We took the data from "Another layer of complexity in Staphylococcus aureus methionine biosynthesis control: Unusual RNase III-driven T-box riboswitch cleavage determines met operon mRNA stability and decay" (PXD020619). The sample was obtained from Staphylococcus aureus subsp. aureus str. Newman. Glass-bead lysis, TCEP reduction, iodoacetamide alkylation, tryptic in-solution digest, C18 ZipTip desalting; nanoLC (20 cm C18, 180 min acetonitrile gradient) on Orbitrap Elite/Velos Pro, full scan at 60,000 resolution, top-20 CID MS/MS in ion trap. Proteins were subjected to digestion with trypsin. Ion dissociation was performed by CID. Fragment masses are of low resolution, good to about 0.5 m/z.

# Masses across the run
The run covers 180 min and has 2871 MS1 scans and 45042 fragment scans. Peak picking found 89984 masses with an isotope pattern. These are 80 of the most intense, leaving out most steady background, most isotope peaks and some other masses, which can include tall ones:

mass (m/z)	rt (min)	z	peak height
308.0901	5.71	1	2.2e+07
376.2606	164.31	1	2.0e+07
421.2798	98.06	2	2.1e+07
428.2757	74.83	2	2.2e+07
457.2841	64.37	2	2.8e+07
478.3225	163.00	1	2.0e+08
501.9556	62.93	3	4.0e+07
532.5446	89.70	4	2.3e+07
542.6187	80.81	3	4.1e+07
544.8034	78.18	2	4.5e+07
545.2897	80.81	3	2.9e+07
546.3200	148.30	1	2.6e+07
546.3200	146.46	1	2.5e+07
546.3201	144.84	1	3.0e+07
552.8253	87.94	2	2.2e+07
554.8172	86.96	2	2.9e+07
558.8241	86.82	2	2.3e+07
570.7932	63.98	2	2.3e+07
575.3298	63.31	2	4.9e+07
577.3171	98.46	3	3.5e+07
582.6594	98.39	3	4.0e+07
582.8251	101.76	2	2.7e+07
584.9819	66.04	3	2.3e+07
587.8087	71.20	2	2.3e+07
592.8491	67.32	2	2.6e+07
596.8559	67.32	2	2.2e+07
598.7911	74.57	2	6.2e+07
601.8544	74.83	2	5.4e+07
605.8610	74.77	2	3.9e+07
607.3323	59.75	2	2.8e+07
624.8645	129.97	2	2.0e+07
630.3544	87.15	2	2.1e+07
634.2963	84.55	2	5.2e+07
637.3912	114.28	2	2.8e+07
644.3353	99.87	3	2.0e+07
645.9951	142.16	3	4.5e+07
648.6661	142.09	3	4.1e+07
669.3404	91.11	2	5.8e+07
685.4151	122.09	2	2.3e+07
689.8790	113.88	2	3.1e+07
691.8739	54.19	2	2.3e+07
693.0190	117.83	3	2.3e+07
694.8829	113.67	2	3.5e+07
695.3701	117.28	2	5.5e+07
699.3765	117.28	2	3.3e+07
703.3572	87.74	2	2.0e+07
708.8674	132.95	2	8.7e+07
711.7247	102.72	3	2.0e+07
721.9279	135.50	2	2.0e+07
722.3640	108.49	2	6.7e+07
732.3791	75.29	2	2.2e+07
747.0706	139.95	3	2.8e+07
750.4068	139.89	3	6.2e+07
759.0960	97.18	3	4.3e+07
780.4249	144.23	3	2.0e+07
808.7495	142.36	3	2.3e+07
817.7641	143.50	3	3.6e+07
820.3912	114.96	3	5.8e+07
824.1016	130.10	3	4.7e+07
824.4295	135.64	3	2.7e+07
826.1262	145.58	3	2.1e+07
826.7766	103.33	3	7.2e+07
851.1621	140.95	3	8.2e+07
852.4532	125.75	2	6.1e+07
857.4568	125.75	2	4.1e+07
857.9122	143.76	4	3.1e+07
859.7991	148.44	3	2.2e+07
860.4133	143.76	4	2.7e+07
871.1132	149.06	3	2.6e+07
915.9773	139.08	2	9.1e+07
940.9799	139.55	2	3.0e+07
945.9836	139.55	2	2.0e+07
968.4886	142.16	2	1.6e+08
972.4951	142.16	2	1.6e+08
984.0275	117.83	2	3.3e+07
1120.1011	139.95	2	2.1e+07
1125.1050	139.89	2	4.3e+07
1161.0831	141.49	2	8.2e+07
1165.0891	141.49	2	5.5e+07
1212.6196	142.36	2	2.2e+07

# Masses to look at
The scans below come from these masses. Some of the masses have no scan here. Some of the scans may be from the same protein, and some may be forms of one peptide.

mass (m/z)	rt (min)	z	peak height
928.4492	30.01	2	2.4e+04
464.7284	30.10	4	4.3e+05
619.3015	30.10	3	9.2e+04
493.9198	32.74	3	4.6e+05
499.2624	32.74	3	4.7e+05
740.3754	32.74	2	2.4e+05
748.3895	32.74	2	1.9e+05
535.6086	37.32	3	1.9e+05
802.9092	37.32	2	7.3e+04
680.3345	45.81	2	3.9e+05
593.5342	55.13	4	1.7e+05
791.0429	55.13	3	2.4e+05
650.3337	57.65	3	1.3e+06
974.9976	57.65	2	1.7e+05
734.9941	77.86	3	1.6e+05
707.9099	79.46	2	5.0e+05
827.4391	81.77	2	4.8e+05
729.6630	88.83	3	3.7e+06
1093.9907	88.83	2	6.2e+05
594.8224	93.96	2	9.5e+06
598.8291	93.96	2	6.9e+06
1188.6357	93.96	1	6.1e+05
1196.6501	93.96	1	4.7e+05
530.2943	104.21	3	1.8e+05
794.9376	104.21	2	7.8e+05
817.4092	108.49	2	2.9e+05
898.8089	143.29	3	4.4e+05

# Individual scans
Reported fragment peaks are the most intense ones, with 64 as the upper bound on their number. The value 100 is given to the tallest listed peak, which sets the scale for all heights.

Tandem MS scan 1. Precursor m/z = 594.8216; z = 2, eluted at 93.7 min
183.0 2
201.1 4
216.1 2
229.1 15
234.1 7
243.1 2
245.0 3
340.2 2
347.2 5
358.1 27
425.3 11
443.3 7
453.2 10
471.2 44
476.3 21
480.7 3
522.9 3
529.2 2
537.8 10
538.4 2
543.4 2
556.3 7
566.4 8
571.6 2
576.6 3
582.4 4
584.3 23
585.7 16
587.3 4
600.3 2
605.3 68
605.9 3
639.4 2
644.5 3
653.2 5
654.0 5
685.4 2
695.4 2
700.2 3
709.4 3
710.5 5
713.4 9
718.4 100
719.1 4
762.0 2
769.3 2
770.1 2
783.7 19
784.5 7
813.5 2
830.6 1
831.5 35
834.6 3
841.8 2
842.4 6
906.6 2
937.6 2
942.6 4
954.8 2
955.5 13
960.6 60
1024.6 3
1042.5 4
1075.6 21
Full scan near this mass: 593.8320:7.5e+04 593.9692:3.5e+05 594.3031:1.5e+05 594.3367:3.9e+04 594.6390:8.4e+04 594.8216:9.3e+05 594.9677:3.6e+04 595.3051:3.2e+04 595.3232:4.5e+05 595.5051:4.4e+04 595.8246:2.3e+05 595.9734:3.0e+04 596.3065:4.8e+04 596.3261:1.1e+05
Marked peaks: 201.1 (a2); 229.1 (b2); 234.1 (y2); 340.2 (b3-18); 347.2 (y3); 358.1 (b3); 443.3 (a4); 453.2 (b4-18); 471.2 (b4); 476.3 (y4); 556.3 (a5); 566.4 (b5-18); 584.3 (b5); 585.7 (prec-18^2); 587.3 (y5-18); 605.3 (y5); 685.4 (a6); 695.4 (b6-18); 713.4 (b6); 718.4 (y6); 813.5 (y7-18); 831.5 (y7); 842.4 (b7); 937.6 (b8-18); 942.6 (y8-18); 955.5 (b8); 960.6 (y8); 1024.6 (b9-18); 1042.5 (b9); 1075.6 (y9)
Plausible peptides:
#1 IDELIEEISK [secure]
Source protein: Uncharacterized protein SAV0968 (SAV0968, Q99VC2)

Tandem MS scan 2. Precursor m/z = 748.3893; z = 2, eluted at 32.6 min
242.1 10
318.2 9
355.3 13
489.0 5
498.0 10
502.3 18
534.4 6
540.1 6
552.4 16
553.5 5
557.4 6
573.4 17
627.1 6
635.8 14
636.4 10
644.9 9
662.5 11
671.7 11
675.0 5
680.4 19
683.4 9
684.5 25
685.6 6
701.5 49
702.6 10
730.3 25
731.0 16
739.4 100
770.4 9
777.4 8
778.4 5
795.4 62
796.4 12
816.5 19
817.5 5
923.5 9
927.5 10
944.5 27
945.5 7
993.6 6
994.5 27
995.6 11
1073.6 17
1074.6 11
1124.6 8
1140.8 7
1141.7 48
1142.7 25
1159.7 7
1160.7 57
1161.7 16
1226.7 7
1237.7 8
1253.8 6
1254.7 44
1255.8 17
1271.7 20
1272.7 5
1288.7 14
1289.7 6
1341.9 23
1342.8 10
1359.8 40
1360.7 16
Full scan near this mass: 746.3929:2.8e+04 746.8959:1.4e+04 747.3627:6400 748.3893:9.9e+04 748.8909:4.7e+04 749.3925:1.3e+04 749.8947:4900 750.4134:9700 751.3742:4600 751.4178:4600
Marked peaks: 242.1 (y2); 355.3 (y3); 498.0 (b9^2); 502.3 (y4); 534.4 (b5-18); 552.4 (b5); 553.5 (b5 M+1); 573.4 (y5); 644.9 (y11^2); 662.5 (b6-18 or b12-18^2); 680.4 (b6); 683.4 (y6-18); 684.5 (y6-17); 685.6 (y6-17 M+1); 701.5 (y6); 702.6 (y6 M+1); 739.4 (prec-18^2); 777.4 (b7-18); 795.4 (b7); 796.4 (b7 M+1); 816.5 (y7); 817.5 (y7 M+1); 923.5 (b8); 927.5 (y8-17); 944.5 (y8); 945.5 (y8 M+1); 994.5 (b9); 995.6 (b9 M+1); 1073.6 (y9); 1074.6 (y9 M+1); 1124.6 (b10-17); 1141.7 (b10); 1142.7 (b10 M+1); 1160.7 (y10); 1161.7 (y10 M+1); 1226.7 (a11); 1237.7 (b11-17); 1254.7 (b11); 1255.8 (b11 M+1); 1271.7 (y11-17); 1272.7 (y11-17 M+1); 1288.7 (y11); 1289.7 (y11 M+1); 1359.8 (y12); 1360.7 (y12 M+1)
Plausible peptides:
#1 K(+8)AQSEQDQAFLSK(+8) [secure]
Source protein: Uncharacterized protein SAV0968 (SAV0968, Q99VC2)

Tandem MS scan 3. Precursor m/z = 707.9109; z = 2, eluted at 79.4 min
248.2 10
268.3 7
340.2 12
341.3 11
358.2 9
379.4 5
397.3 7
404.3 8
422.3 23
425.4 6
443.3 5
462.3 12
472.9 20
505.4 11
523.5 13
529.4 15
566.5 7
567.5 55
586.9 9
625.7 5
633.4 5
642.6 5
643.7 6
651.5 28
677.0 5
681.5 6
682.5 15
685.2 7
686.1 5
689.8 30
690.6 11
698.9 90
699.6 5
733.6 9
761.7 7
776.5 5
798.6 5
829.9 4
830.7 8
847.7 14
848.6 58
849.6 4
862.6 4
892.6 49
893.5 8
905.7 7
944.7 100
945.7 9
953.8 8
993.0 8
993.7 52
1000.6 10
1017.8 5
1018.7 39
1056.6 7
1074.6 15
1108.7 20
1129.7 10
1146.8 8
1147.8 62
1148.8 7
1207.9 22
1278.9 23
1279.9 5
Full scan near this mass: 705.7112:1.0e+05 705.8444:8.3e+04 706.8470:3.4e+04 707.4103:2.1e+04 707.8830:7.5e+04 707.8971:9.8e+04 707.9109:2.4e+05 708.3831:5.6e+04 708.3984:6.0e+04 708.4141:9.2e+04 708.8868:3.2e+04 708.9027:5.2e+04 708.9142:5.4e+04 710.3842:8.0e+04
Marked peaks: 268.3 (y2); 379.4 (y3-18); 397.3 (y3); 404.3 (b4-18); 422.3 (b4); 505.4 (b5-18); 523.5 (b5); 567.5 (y5); 682.5 (y6); 698.9 (prec-18^2); 733.6 (b7); 848.6 (b8); 849.6 (b8 M+1); 892.6 (y8); 893.5 (y8 M+1); 905.7 (b9); 993.7 (y9); 1000.6 (b10-18); 1018.7 (b10); 1108.7 (y10); 1129.7 (b11-18); 1147.8 (b11); 1148.8 (b11 M+1); 1207.9 (y11); 1278.9 (y12); 1279.9 (y12 M+1)
Plausible peptides:
#1 K(+8)AVDTPIDGIEK(+8)L [secure]
Source protein: Uncharacterized protein (NWMN_0115, A0A0H3K6D1)

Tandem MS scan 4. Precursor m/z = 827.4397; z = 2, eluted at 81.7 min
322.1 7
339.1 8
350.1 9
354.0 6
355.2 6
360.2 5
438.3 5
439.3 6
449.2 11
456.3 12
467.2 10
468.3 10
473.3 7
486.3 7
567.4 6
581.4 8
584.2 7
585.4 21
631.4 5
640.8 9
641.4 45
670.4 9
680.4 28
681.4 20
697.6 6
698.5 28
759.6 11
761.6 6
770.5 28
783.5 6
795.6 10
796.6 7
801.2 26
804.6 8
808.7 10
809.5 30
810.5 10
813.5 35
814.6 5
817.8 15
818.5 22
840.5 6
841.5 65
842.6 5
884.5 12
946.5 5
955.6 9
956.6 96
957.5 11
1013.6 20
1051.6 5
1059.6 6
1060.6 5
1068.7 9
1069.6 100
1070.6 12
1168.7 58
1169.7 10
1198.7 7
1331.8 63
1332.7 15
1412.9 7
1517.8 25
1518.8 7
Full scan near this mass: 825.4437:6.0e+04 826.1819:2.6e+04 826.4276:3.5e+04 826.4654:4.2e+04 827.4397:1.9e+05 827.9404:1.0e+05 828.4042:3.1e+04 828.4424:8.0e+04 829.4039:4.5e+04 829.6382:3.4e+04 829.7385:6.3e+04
Marked peaks: -
Plausible peptides: no peptide assigned

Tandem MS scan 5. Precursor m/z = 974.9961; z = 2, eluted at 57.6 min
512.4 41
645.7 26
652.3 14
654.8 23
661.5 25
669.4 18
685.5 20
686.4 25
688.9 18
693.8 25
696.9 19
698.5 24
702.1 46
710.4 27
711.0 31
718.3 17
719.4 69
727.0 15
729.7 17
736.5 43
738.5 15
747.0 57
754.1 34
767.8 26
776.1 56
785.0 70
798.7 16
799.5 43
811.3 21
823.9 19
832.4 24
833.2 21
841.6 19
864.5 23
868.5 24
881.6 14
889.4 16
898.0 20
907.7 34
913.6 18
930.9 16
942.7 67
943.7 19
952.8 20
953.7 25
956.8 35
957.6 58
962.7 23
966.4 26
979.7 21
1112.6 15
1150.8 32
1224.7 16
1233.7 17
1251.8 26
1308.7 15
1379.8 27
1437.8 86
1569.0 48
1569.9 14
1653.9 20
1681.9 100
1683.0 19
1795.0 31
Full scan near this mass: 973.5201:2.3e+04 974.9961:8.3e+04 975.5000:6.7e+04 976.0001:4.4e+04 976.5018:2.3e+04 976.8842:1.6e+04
Marked peaks: 512.4 (y4); 698.5 (y6); 719.4 (b6-17 or b13^2); 736.5 (b6); 747.0 (y13^2); 785.0 (b14^2); 799.5 (y7); 841.6 (b15^2); 864.5 (b7); 868.5 (y15^2); 913.6 (y8); 953.7 (y9-17); 962.7 (b8-17); 966.4 (prec-18^2); 979.7 (b8); 1150.8 (b10); 1233.7 (b11-18); 1251.8 (b11); 1308.7 (b12); 1379.8 (y12); 1437.8 (b13); 1569.0 (b14); 1569.9 (b14 M+1); 1653.9 (a15); 1681.9 (b15); 1683.0 (b15 M+1); 1795.0 (b16)
Plausible peptides:
#1 VNNEIR(+10)QDGNTGEMILK(+8) [secure]
Source protein: Uncharacterized protein SAV0968 (SAV0968, Q99VC2)

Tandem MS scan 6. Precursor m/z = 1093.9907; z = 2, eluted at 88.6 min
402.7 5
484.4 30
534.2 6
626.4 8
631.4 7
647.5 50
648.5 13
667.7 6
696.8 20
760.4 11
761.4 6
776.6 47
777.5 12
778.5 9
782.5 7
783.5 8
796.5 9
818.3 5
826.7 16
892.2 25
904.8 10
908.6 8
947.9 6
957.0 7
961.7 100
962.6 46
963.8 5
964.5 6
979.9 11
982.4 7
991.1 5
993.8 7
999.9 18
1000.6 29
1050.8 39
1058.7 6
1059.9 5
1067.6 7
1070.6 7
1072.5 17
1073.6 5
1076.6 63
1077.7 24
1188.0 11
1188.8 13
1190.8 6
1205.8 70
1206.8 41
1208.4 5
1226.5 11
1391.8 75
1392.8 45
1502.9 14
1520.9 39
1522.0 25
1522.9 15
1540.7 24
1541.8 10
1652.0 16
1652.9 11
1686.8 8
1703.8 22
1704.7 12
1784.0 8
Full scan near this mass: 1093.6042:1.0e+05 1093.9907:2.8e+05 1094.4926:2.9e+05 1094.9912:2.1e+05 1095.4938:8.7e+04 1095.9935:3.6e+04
Marked peaks: 484.4 (y4); 647.5 (y5); 648.5 (y5 M+1); 776.6 (y6); 777.5 (y6 M+1); 796.5 (b7); 826.7 (y13^2); 892.2 (y14^2); 904.8 (y7); 961.7 (y8); 962.6 (y8 M+1); 964.5 (b8-18); 982.4 (b8); 991.1 (y16-18^2); 999.9 (y16^2); 1058.7 (y9-18); 1059.9 (y9-18 M+1); 1076.6 (y9); 1077.7 (y9 M+1); 1205.8 (y10); 1206.8 (y10 M+1); 1208.4 (b10-18); 1226.5 (b10); 1391.8 (y11); 1392.8 (y11 M+1); 1502.9 (y12-18); 1520.9 (y12); 1522.0 (y12 M+1); 1540.7 (b13); 1541.8 (b13 M+1); 1652.0 (y13); 1652.9 (y13 M+1); 1686.8 (b14-17); 1703.8 (b14); 1704.7 (b14 M+1)
Plausible peptides:
#1 TSSEMMEWEDGKEYPVIR [secure]
Source protein: Large ribosomal subunit protein bL31B (rpmE2, A6QIW4)

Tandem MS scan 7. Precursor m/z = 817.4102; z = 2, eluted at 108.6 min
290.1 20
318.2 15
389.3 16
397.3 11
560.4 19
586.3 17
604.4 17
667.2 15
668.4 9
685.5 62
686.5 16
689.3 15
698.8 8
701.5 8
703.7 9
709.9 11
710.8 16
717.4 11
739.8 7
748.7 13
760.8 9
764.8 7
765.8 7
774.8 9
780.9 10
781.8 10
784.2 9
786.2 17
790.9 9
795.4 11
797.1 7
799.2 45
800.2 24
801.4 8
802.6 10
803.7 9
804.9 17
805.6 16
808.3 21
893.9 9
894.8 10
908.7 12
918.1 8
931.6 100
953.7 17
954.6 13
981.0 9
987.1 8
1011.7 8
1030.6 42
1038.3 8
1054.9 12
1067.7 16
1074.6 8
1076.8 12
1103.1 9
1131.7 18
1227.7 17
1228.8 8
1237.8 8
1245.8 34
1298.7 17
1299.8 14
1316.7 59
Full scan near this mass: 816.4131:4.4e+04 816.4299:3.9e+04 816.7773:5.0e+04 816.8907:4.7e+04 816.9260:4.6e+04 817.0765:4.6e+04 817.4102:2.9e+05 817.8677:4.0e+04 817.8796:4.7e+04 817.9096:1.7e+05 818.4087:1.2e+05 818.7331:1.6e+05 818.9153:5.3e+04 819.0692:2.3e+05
Marked peaks: 318.2 (b2); 389.3 (b3); 397.3 (y3); 560.4 (y4); 586.3 (b5-18); 604.4 (b5); 685.5 (b6-18); 689.3 (y5); 801.4 (y6-17); 931.6 (y7); 1030.6 (y8); 1074.6 (b9); 1131.7 (y9); 1227.7 (y10-18); 1228.8 (y10-18 M+1); 1237.8 (b10); 1245.8 (y10); 1298.7 (y11-18); 1299.8 (y11-18 M+1); 1316.7 (y11)
Plausible peptides:
#1 (cam)-LFANTVIEEYSYK [uncertain]
Source protein: Phosphoribosylformylglycinamidine synthase subunit PurS (purS, A0A0H3JUS1), if the peptide is right

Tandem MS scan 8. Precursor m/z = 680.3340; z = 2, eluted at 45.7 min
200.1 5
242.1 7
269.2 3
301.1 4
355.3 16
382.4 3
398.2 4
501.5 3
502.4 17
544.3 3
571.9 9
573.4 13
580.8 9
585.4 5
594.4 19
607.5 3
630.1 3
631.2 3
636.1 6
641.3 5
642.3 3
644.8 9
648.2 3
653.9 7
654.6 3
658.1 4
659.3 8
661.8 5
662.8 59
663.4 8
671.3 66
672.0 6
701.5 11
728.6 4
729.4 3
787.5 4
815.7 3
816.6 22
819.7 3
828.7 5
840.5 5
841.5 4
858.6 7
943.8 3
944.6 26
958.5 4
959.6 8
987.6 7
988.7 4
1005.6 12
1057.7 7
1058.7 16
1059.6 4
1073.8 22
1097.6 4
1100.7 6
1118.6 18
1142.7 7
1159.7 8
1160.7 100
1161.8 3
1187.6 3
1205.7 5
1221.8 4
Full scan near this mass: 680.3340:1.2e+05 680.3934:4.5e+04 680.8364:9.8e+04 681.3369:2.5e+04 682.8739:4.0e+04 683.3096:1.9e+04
Against scan 2, this peptide measures about 136.11 Da lighter. The peaks in common include that scan's y4, y5, y6, y7, y8, y9, y10 and y11^2. Shifted by that mass: scan 2's b6 to 544.3 (b5 here), b7 to 659.3 (b6 here), b8 to 787.5 (b7 here), b9 to 858.6 (b8 here), b10 to 1005.6 (b9 here).
Marked peaks: 200.1 (b2); 242.1 (y2); 269.2 (b3-18); 355.3 (y3); 398.2 (b4-18); 502.4 (y4); 544.3 (b5); 571.9 (y10-18^2); 573.4 (y5); 580.8 (y10^2); 641.3 (b6-18); 644.8 (y11^2); 659.3 (b6); 671.3 (prec-18^2); 701.5 (y6); 787.5 (b7); 816.6 (y7); 840.5 (b8-18); 858.6 (b8); 944.6 (y8); 987.6 (b9-18); 988.7 (b9-18 M+1); 1005.6 (b9); 1073.8 (y9); 1100.7 (b10-18); 1118.6 (b10); 1142.7 (y10-18); 1160.7 (y10); 1161.8 (y10 M+1); 1187.6 (b11-18); 1205.7 (b11)
Plausible peptides:
#1 AQSEQDQAFLSK(+8) [secure]
Source protein: Uncharacterized protein SAV0968 (SAV0968, Q99VC2)

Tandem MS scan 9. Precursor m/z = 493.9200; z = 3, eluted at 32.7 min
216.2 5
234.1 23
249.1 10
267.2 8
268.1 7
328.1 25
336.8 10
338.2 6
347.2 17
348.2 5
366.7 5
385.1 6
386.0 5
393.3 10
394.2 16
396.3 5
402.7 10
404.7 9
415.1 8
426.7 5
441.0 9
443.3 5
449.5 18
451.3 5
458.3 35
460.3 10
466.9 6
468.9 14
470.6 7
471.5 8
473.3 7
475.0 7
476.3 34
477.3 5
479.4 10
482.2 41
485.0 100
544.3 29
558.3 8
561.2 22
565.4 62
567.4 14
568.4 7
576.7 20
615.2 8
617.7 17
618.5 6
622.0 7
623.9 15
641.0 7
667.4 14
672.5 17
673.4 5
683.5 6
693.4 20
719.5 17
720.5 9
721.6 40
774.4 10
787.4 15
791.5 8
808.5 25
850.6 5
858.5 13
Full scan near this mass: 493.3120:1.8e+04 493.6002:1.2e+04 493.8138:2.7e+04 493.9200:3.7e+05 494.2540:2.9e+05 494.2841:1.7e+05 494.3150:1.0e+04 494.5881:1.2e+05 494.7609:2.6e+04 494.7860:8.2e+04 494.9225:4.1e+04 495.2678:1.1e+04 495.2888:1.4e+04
Marked peaks: 216.2 (y2-18); 234.1 (y2); 336.8 (b6^2); 347.2 (y3 or y6^2); 394.2 (b7^2); 404.7 (y7^2); 458.3 (b8^2); 468.9 (y8^2); 476.3 (y4-18); 485.0 (b9-18^2); 544.3 (b5); 558.3 (b10-18^2); 565.4 (y5); 567.4 (b10^2); 576.7 (y10^2); 623.9 (b11^2); 641.0 (y11^2); 667.4 (b12^2 or y12-18^2); 672.5 (b6); 673.4 (b6 M+1); 693.4 (y6); 787.4 (b7); 808.5 (y7)
Plausible peptides:
#1 KAQSEQDQAFLSK [secure]
Source protein: Uncharacterized protein SAV0968 (SAV0968, Q99VC2)

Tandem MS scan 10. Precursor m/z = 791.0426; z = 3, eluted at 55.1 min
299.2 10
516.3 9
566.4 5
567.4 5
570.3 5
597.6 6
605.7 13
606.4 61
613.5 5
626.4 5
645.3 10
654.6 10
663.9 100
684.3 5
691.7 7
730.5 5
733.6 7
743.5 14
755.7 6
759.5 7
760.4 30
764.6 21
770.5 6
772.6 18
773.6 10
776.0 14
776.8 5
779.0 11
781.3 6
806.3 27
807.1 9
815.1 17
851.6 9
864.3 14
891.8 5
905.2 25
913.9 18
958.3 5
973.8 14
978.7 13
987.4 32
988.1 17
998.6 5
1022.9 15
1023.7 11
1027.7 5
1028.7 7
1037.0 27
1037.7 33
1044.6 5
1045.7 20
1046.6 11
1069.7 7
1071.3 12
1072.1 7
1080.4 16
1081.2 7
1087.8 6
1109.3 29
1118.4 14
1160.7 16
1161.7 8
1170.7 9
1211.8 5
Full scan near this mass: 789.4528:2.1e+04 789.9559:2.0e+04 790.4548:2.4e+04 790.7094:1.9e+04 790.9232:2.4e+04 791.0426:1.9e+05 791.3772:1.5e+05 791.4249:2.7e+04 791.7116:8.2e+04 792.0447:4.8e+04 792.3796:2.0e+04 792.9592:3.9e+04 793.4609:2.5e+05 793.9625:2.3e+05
Marked peaks: 299.2 (y3); 516.3 (b4); 606.4 (b10^2); 645.3 (b5); 663.9 (b11^2); 743.5 (y7); 760.4 (b6); 764.6 (b13^2); 815.1 (b14^2); 864.3 (y16^2); 905.2 (b16-18^2); 913.9 (b16^2); 978.7 (b17-18^2); 987.4 (b17^2); 1027.7 (y10-18); 1037.0 (b18^2); 1045.7 (y10); 1046.6 (y10 M+1); 1080.4 (b19^2); 1109.3 (b20^2); 1160.7 (y11); 1161.7 (y11 M+1); 1211.8 (b10)
Plausible peptides:
#1 AYR(+10)DEDR(+10)VADDSNTPTFVSGK(+8) [secure]
Source protein: Glucose-6-phosphate 1-dehydrogenase (zwf, A0A0H3KGM7)

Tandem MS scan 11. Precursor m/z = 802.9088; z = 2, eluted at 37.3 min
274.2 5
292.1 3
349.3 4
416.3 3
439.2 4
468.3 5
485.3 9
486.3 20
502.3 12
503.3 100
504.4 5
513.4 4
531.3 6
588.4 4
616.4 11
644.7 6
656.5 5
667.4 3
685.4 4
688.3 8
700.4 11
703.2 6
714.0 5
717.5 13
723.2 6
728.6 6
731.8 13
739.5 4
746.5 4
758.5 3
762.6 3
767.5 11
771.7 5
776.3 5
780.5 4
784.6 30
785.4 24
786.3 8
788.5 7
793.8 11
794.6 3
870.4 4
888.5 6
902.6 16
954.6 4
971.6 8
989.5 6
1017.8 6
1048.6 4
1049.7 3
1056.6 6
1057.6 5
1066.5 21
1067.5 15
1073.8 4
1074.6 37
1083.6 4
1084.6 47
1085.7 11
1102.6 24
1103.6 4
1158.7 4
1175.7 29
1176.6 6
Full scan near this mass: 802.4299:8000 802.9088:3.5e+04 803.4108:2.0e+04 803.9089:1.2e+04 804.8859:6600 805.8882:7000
Marked peaks: 274.2 (y2-18); 292.1 (y2); 485.3 (y4-18); 486.3 (y4-17); 503.3 (y4); 504.4 (y4 M+1); 513.4 (b6-18); 531.3 (b6); 588.4 (b7); 616.4 (y5); 685.4 (b8-18); 688.3 (y13^2); 700.4 (y6-17); 717.5 (y6); 731.8 (y14^2); 767.5 (y15^2); 788.5 (y7); 793.8 (prec-18^2); 870.4 (b10-18); 888.5 (b10); 902.6 (y8); 971.6 (b11-18); 989.5 (b11); 1056.6 (y10-18); 1074.6 (y10); 1084.6 (b12-18); 1085.7 (b12-18 M+1); 1102.6 (b12); 1103.6 (b12 M+1); 1175.7 (y11); 1176.6 (y11 M+1)
Plausible peptides:
#1 AASSLTGDNATIPNHK(+8) [secure]
Source protein: Uncharacterized protein SAV0968 (SAV0968, Q99VC2)

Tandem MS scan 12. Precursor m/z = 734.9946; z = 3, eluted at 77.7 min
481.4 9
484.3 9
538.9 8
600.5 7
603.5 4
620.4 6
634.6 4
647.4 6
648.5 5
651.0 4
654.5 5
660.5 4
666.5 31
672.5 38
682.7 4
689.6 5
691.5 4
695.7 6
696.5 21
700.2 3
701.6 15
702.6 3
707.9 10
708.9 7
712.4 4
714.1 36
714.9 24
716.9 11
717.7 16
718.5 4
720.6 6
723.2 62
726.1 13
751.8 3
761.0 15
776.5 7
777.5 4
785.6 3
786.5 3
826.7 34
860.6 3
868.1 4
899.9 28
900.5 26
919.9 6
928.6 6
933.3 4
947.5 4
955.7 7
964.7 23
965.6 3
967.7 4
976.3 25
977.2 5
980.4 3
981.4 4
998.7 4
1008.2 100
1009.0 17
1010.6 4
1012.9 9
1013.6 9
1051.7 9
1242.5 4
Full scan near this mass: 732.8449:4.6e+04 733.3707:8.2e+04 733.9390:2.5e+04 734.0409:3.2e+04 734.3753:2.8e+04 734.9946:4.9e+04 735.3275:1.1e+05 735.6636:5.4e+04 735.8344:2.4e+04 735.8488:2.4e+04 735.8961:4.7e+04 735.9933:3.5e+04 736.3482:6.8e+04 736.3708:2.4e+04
Against scan 6, this peptide measures about 16.00 Da heavier. Shared peaks include that scan's y4, y5, y6 and y13^2. Shifted by that mass, divided by the ion's charge: that scan's b10 to 1242.5, y16^2 to 1008.2.
Marked peaks: 481.4 (y8^2); 484.3 (y4); 538.9 (y9^2); 603.5 (y10^2); 647.4 (y5); 672.5 (y16^3); 696.5 (y11^2); 701.6 (y17^3); 714.1 (b12^2); 761.0 (y12^2); 776.5 (y6); 777.5 (y6 M+1); 826.7 (y13^2); 899.9 (y14^2 or b15-18^2); 964.7 (y15^2); 980.4 (b8-18); 1008.2 (y16^2); 1051.7 (y17^2); 1242.5 (b10)
Plausible peptides:
#1 TSSEM(ox)MEWEDGKEYPVIR [favoured]
#2 TSSEMM(ox)EWEDGKEYPVIR [outside chance]
The site of the modification is ambiguous.
Source protein: Large ribosomal subunit protein bL31B (rpmE2, A6QIW4)

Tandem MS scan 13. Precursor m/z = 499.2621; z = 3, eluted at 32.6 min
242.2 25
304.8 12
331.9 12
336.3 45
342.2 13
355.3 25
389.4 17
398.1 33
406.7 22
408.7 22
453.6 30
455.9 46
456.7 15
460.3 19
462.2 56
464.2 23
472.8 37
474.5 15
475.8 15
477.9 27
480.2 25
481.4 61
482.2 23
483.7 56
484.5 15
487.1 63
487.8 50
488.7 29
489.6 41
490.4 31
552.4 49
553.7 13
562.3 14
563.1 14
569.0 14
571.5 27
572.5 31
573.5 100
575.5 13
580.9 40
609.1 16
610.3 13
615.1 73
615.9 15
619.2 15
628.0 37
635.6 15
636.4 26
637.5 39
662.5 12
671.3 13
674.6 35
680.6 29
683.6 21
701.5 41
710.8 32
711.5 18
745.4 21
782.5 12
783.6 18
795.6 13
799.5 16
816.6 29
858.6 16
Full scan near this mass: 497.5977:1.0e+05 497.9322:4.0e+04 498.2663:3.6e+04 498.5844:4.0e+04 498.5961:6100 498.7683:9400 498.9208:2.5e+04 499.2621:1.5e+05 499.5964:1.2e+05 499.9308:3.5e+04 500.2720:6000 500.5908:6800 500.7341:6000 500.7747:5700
The same neutral mass as scan 2, at another charge and at about the same time. Shared peaks include that scan's b5, y2, y3, y5, y6 and y7.
Marked peaks: 242.2 (y2); 331.9 (b6-18^2); 336.3 (b3); 355.3 (y3); 389.4 (b7-18^2); 398.1 (b7^2); 462.2 (b8^2); 472.8 (y8^2); 552.4 (b5); 571.5 (b10^2); 573.5 (y5); 580.9 (y10^2); 628.0 (b11^2); 680.6 (y12^2); 701.5 (y6); 816.6 (y7)
Plausible peptides:
#1 K(+8)AQSEQDQAFLSK(+8) [secure]
Source protein: Uncharacterized protein SAV0968 (SAV0968, Q99VC2)

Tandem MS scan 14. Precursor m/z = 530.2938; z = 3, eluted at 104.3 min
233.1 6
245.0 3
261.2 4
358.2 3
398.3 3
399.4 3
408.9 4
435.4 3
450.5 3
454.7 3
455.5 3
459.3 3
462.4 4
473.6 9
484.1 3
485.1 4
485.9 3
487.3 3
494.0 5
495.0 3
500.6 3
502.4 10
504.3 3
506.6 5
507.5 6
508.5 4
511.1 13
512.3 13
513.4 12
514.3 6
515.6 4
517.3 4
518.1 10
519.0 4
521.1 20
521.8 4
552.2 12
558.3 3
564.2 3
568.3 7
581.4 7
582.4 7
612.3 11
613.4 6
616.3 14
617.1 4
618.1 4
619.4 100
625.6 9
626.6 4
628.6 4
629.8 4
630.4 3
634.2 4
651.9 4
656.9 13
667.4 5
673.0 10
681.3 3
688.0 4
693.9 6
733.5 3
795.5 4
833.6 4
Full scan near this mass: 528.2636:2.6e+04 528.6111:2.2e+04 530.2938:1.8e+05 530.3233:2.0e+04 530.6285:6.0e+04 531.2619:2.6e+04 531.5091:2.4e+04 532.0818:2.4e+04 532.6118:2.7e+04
Marked peaks: 245.0 (b2); 358.2 (b3); 502.4 (y9-18^2); 511.1 (y9^2); 552.2 (b10-18^2); 568.3 (b5); 582.4 (y5); 616.3 (y11^2); 673.0 (y12^2); 795.5 (y7)
Plausible peptides:
#1 DELPLPENVNIVTK(+8) [secure]
Source protein: Uncharacterized protein SAV0968 (SAV0968, Q99VC2)

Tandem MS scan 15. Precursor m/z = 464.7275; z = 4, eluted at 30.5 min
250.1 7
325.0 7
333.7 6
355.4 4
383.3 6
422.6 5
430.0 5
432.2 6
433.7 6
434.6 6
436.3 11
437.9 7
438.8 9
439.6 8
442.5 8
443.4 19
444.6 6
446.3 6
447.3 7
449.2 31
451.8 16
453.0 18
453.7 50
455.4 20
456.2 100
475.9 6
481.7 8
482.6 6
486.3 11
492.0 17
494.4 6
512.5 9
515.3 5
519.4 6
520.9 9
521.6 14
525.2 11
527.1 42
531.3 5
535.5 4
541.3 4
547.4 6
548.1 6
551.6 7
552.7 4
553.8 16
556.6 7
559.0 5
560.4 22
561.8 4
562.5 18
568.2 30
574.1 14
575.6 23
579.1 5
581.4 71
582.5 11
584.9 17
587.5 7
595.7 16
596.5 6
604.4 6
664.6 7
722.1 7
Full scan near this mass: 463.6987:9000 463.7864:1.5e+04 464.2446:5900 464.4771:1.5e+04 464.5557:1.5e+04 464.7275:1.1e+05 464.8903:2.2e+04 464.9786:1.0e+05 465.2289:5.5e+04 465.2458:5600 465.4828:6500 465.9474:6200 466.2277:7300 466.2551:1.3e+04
Marked peaks: 250.1 (a2); 383.3 (y3); 438.8 (y7^2); 449.2 (b11^3); 492.0 (b12^3); 512.5 (y4); 525.2 (b13^3); 527.1 (y13^3); 560.4 (y9^2); 568.2 (b14^3); 581.4 (y14^3)
Plausible peptides:
#1 NYK(+8)DHANELNHEVEK(+8) [secure]
Source protein: Uncharacterized protein SAV0968 (SAV0968, Q99VC2)

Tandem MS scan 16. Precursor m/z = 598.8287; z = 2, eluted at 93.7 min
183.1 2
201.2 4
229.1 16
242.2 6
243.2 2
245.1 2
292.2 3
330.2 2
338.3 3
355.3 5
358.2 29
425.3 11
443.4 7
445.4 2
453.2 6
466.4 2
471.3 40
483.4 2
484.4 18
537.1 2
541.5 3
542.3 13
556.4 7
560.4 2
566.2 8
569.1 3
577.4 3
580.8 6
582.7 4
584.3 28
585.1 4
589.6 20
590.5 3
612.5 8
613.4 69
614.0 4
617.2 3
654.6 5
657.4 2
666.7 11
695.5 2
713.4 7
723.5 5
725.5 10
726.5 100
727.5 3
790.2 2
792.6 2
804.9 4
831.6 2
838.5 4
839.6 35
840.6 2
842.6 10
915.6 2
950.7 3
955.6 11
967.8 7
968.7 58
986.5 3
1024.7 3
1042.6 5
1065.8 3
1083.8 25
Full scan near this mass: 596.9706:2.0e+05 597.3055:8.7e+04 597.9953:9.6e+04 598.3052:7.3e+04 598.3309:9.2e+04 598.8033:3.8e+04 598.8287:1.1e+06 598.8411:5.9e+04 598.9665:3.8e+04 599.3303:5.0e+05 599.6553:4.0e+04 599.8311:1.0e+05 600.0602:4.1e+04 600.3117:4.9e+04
Against scan 1, this peptide measures about 8.01 Da heavier. Recurring here: scan 1's b2, b3, b4, b5, b6, b7, b8 and b9. Moved by the same mass: that scan's y2 to 242.2, y3 to 355.3, y4 to 484.4, y5 to 613.4, y6 to 726.5.
Marked peaks: 201.2 (a2); 229.1 (b2); 242.2 (y2); 330.2 (a3); 338.3 (y3-17); 355.3 (y3); 358.2 (b3); 443.4 (a4); 453.2 (b4-18); 466.4 (y4-18); 471.3 (b4); 484.4 (y4); 542.3 (y9^2); 556.4 (a5); 584.3 (b5); 585.1 (b5 M+1); 589.6 (prec-18^2); 613.4 (y5); 695.5 (b6-18); 713.4 (b6); 726.5 (y6); 727.5 (y6 M+1); 839.6 (y7); 840.6 (y7 M+1); 842.6 (b7); 950.7 (y8-18); 955.6 (b8); 968.7 (y8); 1042.6 (b9); 1083.8 (y9)
Plausible peptides:
#1 IDELIEEISK(+8) [secure]
Source protein: Uncharacterized protein SAV0968 (SAV0968, Q99VC2)

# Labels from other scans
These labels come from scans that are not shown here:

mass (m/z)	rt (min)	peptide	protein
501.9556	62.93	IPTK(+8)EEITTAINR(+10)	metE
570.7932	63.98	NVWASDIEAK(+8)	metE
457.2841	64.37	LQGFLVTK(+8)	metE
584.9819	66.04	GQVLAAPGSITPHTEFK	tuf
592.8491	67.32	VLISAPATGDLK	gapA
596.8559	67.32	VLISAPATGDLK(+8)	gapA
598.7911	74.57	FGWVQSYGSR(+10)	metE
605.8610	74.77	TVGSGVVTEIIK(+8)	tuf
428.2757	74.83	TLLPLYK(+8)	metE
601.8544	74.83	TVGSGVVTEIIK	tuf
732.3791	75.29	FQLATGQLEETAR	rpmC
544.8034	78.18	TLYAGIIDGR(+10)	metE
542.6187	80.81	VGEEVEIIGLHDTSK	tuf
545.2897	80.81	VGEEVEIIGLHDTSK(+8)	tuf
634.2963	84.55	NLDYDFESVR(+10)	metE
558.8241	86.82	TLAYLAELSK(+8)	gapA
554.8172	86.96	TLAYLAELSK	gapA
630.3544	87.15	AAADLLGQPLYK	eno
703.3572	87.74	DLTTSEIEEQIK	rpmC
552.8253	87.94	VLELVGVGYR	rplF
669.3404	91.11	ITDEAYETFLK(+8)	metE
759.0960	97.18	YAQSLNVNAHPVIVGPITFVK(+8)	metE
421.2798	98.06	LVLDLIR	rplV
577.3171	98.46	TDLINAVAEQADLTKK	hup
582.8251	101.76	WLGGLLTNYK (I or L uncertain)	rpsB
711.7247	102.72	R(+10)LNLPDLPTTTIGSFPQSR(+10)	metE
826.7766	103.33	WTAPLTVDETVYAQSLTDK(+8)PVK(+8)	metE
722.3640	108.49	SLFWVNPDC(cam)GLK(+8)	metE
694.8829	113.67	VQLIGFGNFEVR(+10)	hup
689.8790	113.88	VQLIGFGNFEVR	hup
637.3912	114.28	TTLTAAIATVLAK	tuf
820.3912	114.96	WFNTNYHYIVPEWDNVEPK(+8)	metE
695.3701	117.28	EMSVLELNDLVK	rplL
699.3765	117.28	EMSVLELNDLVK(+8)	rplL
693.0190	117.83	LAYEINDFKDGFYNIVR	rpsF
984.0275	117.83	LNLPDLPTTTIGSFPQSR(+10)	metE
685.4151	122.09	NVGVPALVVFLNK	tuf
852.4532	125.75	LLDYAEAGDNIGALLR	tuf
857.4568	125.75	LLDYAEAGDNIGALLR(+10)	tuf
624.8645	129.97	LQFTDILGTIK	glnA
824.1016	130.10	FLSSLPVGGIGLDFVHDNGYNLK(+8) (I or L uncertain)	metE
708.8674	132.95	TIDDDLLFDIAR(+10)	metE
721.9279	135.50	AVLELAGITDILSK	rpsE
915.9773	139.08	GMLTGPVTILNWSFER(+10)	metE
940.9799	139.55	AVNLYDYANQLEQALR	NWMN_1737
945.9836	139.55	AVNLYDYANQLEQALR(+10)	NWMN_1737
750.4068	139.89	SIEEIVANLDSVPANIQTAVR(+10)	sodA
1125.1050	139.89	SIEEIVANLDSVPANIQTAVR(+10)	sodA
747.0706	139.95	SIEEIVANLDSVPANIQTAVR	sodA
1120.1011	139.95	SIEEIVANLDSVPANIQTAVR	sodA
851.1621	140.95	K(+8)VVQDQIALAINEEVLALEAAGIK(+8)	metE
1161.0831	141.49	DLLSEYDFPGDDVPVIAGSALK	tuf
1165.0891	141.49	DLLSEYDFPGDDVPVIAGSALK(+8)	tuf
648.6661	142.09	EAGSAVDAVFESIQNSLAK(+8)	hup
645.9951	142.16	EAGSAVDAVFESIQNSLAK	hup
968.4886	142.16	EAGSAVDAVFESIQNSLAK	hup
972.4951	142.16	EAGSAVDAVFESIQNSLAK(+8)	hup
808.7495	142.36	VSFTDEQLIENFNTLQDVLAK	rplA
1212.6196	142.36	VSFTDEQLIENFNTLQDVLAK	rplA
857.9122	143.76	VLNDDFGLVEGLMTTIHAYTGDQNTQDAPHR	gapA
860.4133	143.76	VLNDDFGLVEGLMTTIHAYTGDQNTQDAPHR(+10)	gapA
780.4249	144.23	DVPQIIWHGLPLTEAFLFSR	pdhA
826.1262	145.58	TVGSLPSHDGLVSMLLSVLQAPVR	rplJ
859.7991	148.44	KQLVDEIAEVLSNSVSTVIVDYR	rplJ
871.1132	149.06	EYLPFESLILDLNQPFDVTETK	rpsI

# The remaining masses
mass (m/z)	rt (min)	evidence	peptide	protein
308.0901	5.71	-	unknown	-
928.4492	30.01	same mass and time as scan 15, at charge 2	NYK(+8)DHANELNHEVEK(+8)	SAV0968
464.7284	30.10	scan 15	NYK(+8)DHANELNHEVEK(+8)	SAV0968
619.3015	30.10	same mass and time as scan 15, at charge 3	NYK(+8)DHANELNHEVEK(+8)	SAV0968
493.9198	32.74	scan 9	KAQSEQDQAFLSK	SAV0968
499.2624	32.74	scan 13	K(+8)AQSEQDQAFLSK(+8)	SAV0968
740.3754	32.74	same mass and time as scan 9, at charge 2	KAQSEQDQAFLSK	SAV0968
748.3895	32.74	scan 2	K(+8)AQSEQDQAFLSK(+8)	SAV0968
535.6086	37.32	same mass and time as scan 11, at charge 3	AASSLTGDNATIPNHK(+8)	SAV0968
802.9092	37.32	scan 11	AASSLTGDNATIPNHK(+8)	SAV0968
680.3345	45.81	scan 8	AQSEQDQAFLSK(+8)	SAV0968
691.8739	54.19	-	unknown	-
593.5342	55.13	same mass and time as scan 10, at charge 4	AYR(+10)DEDR(+10)VADDSNTPTFVSGK(+8)	zwf
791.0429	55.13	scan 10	AYR(+10)DEDR(+10)VADDSNTPTFVSGK(+8)	zwf
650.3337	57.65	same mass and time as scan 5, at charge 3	VNNEIR(+10)QDGNTGEMILK(+8)	SAV0968
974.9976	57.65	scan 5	VNNEIR(+10)QDGNTGEMILK(+8)	SAV0968
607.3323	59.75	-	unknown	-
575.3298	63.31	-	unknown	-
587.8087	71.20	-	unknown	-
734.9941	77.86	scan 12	TSSEM(ox)MEWEDGKEYPVIR (site uncertain)	rpmE2
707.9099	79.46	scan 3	K(+8)AVDTPIDGIEK(+8)L	Uncharacterized protein (A0A0H3K6D1)
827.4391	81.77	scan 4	unknown	-
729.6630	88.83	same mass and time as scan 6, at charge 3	TSSEMMEWEDGKEYPVIR	rpmE2
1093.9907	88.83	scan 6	TSSEMMEWEDGKEYPVIR	rpmE2
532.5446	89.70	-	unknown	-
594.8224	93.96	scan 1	IDELIEEISK	SAV0968
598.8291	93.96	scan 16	IDELIEEISK(+8)	SAV0968
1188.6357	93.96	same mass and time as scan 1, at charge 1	IDELIEEISK	SAV0968
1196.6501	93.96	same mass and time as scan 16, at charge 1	IDELIEEISK(+8)	SAV0968
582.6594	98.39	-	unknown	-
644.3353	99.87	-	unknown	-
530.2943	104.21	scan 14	DELPLPENVNIVTK(+8)	SAV0968
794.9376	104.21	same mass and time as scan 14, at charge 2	DELPLPENVNIVTK(+8)	SAV0968
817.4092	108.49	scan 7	(cam)-LFANTVIEEYSYK (uncertain)	purS, if the peptide is right
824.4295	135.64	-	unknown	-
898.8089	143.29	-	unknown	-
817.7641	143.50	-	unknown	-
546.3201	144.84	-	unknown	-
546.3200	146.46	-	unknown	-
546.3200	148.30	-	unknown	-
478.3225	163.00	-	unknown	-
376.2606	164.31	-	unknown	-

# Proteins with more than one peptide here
- Scans 1, 2, 5, 8, 9, 11, 13, 14, 15 and 16: 7 peptides of Uncharacterized protein SAV0968 (SAV0968, Q99VC2). These scans cover residues 101-115, 122-137, 182-194 and 210-250 of its 300 residues.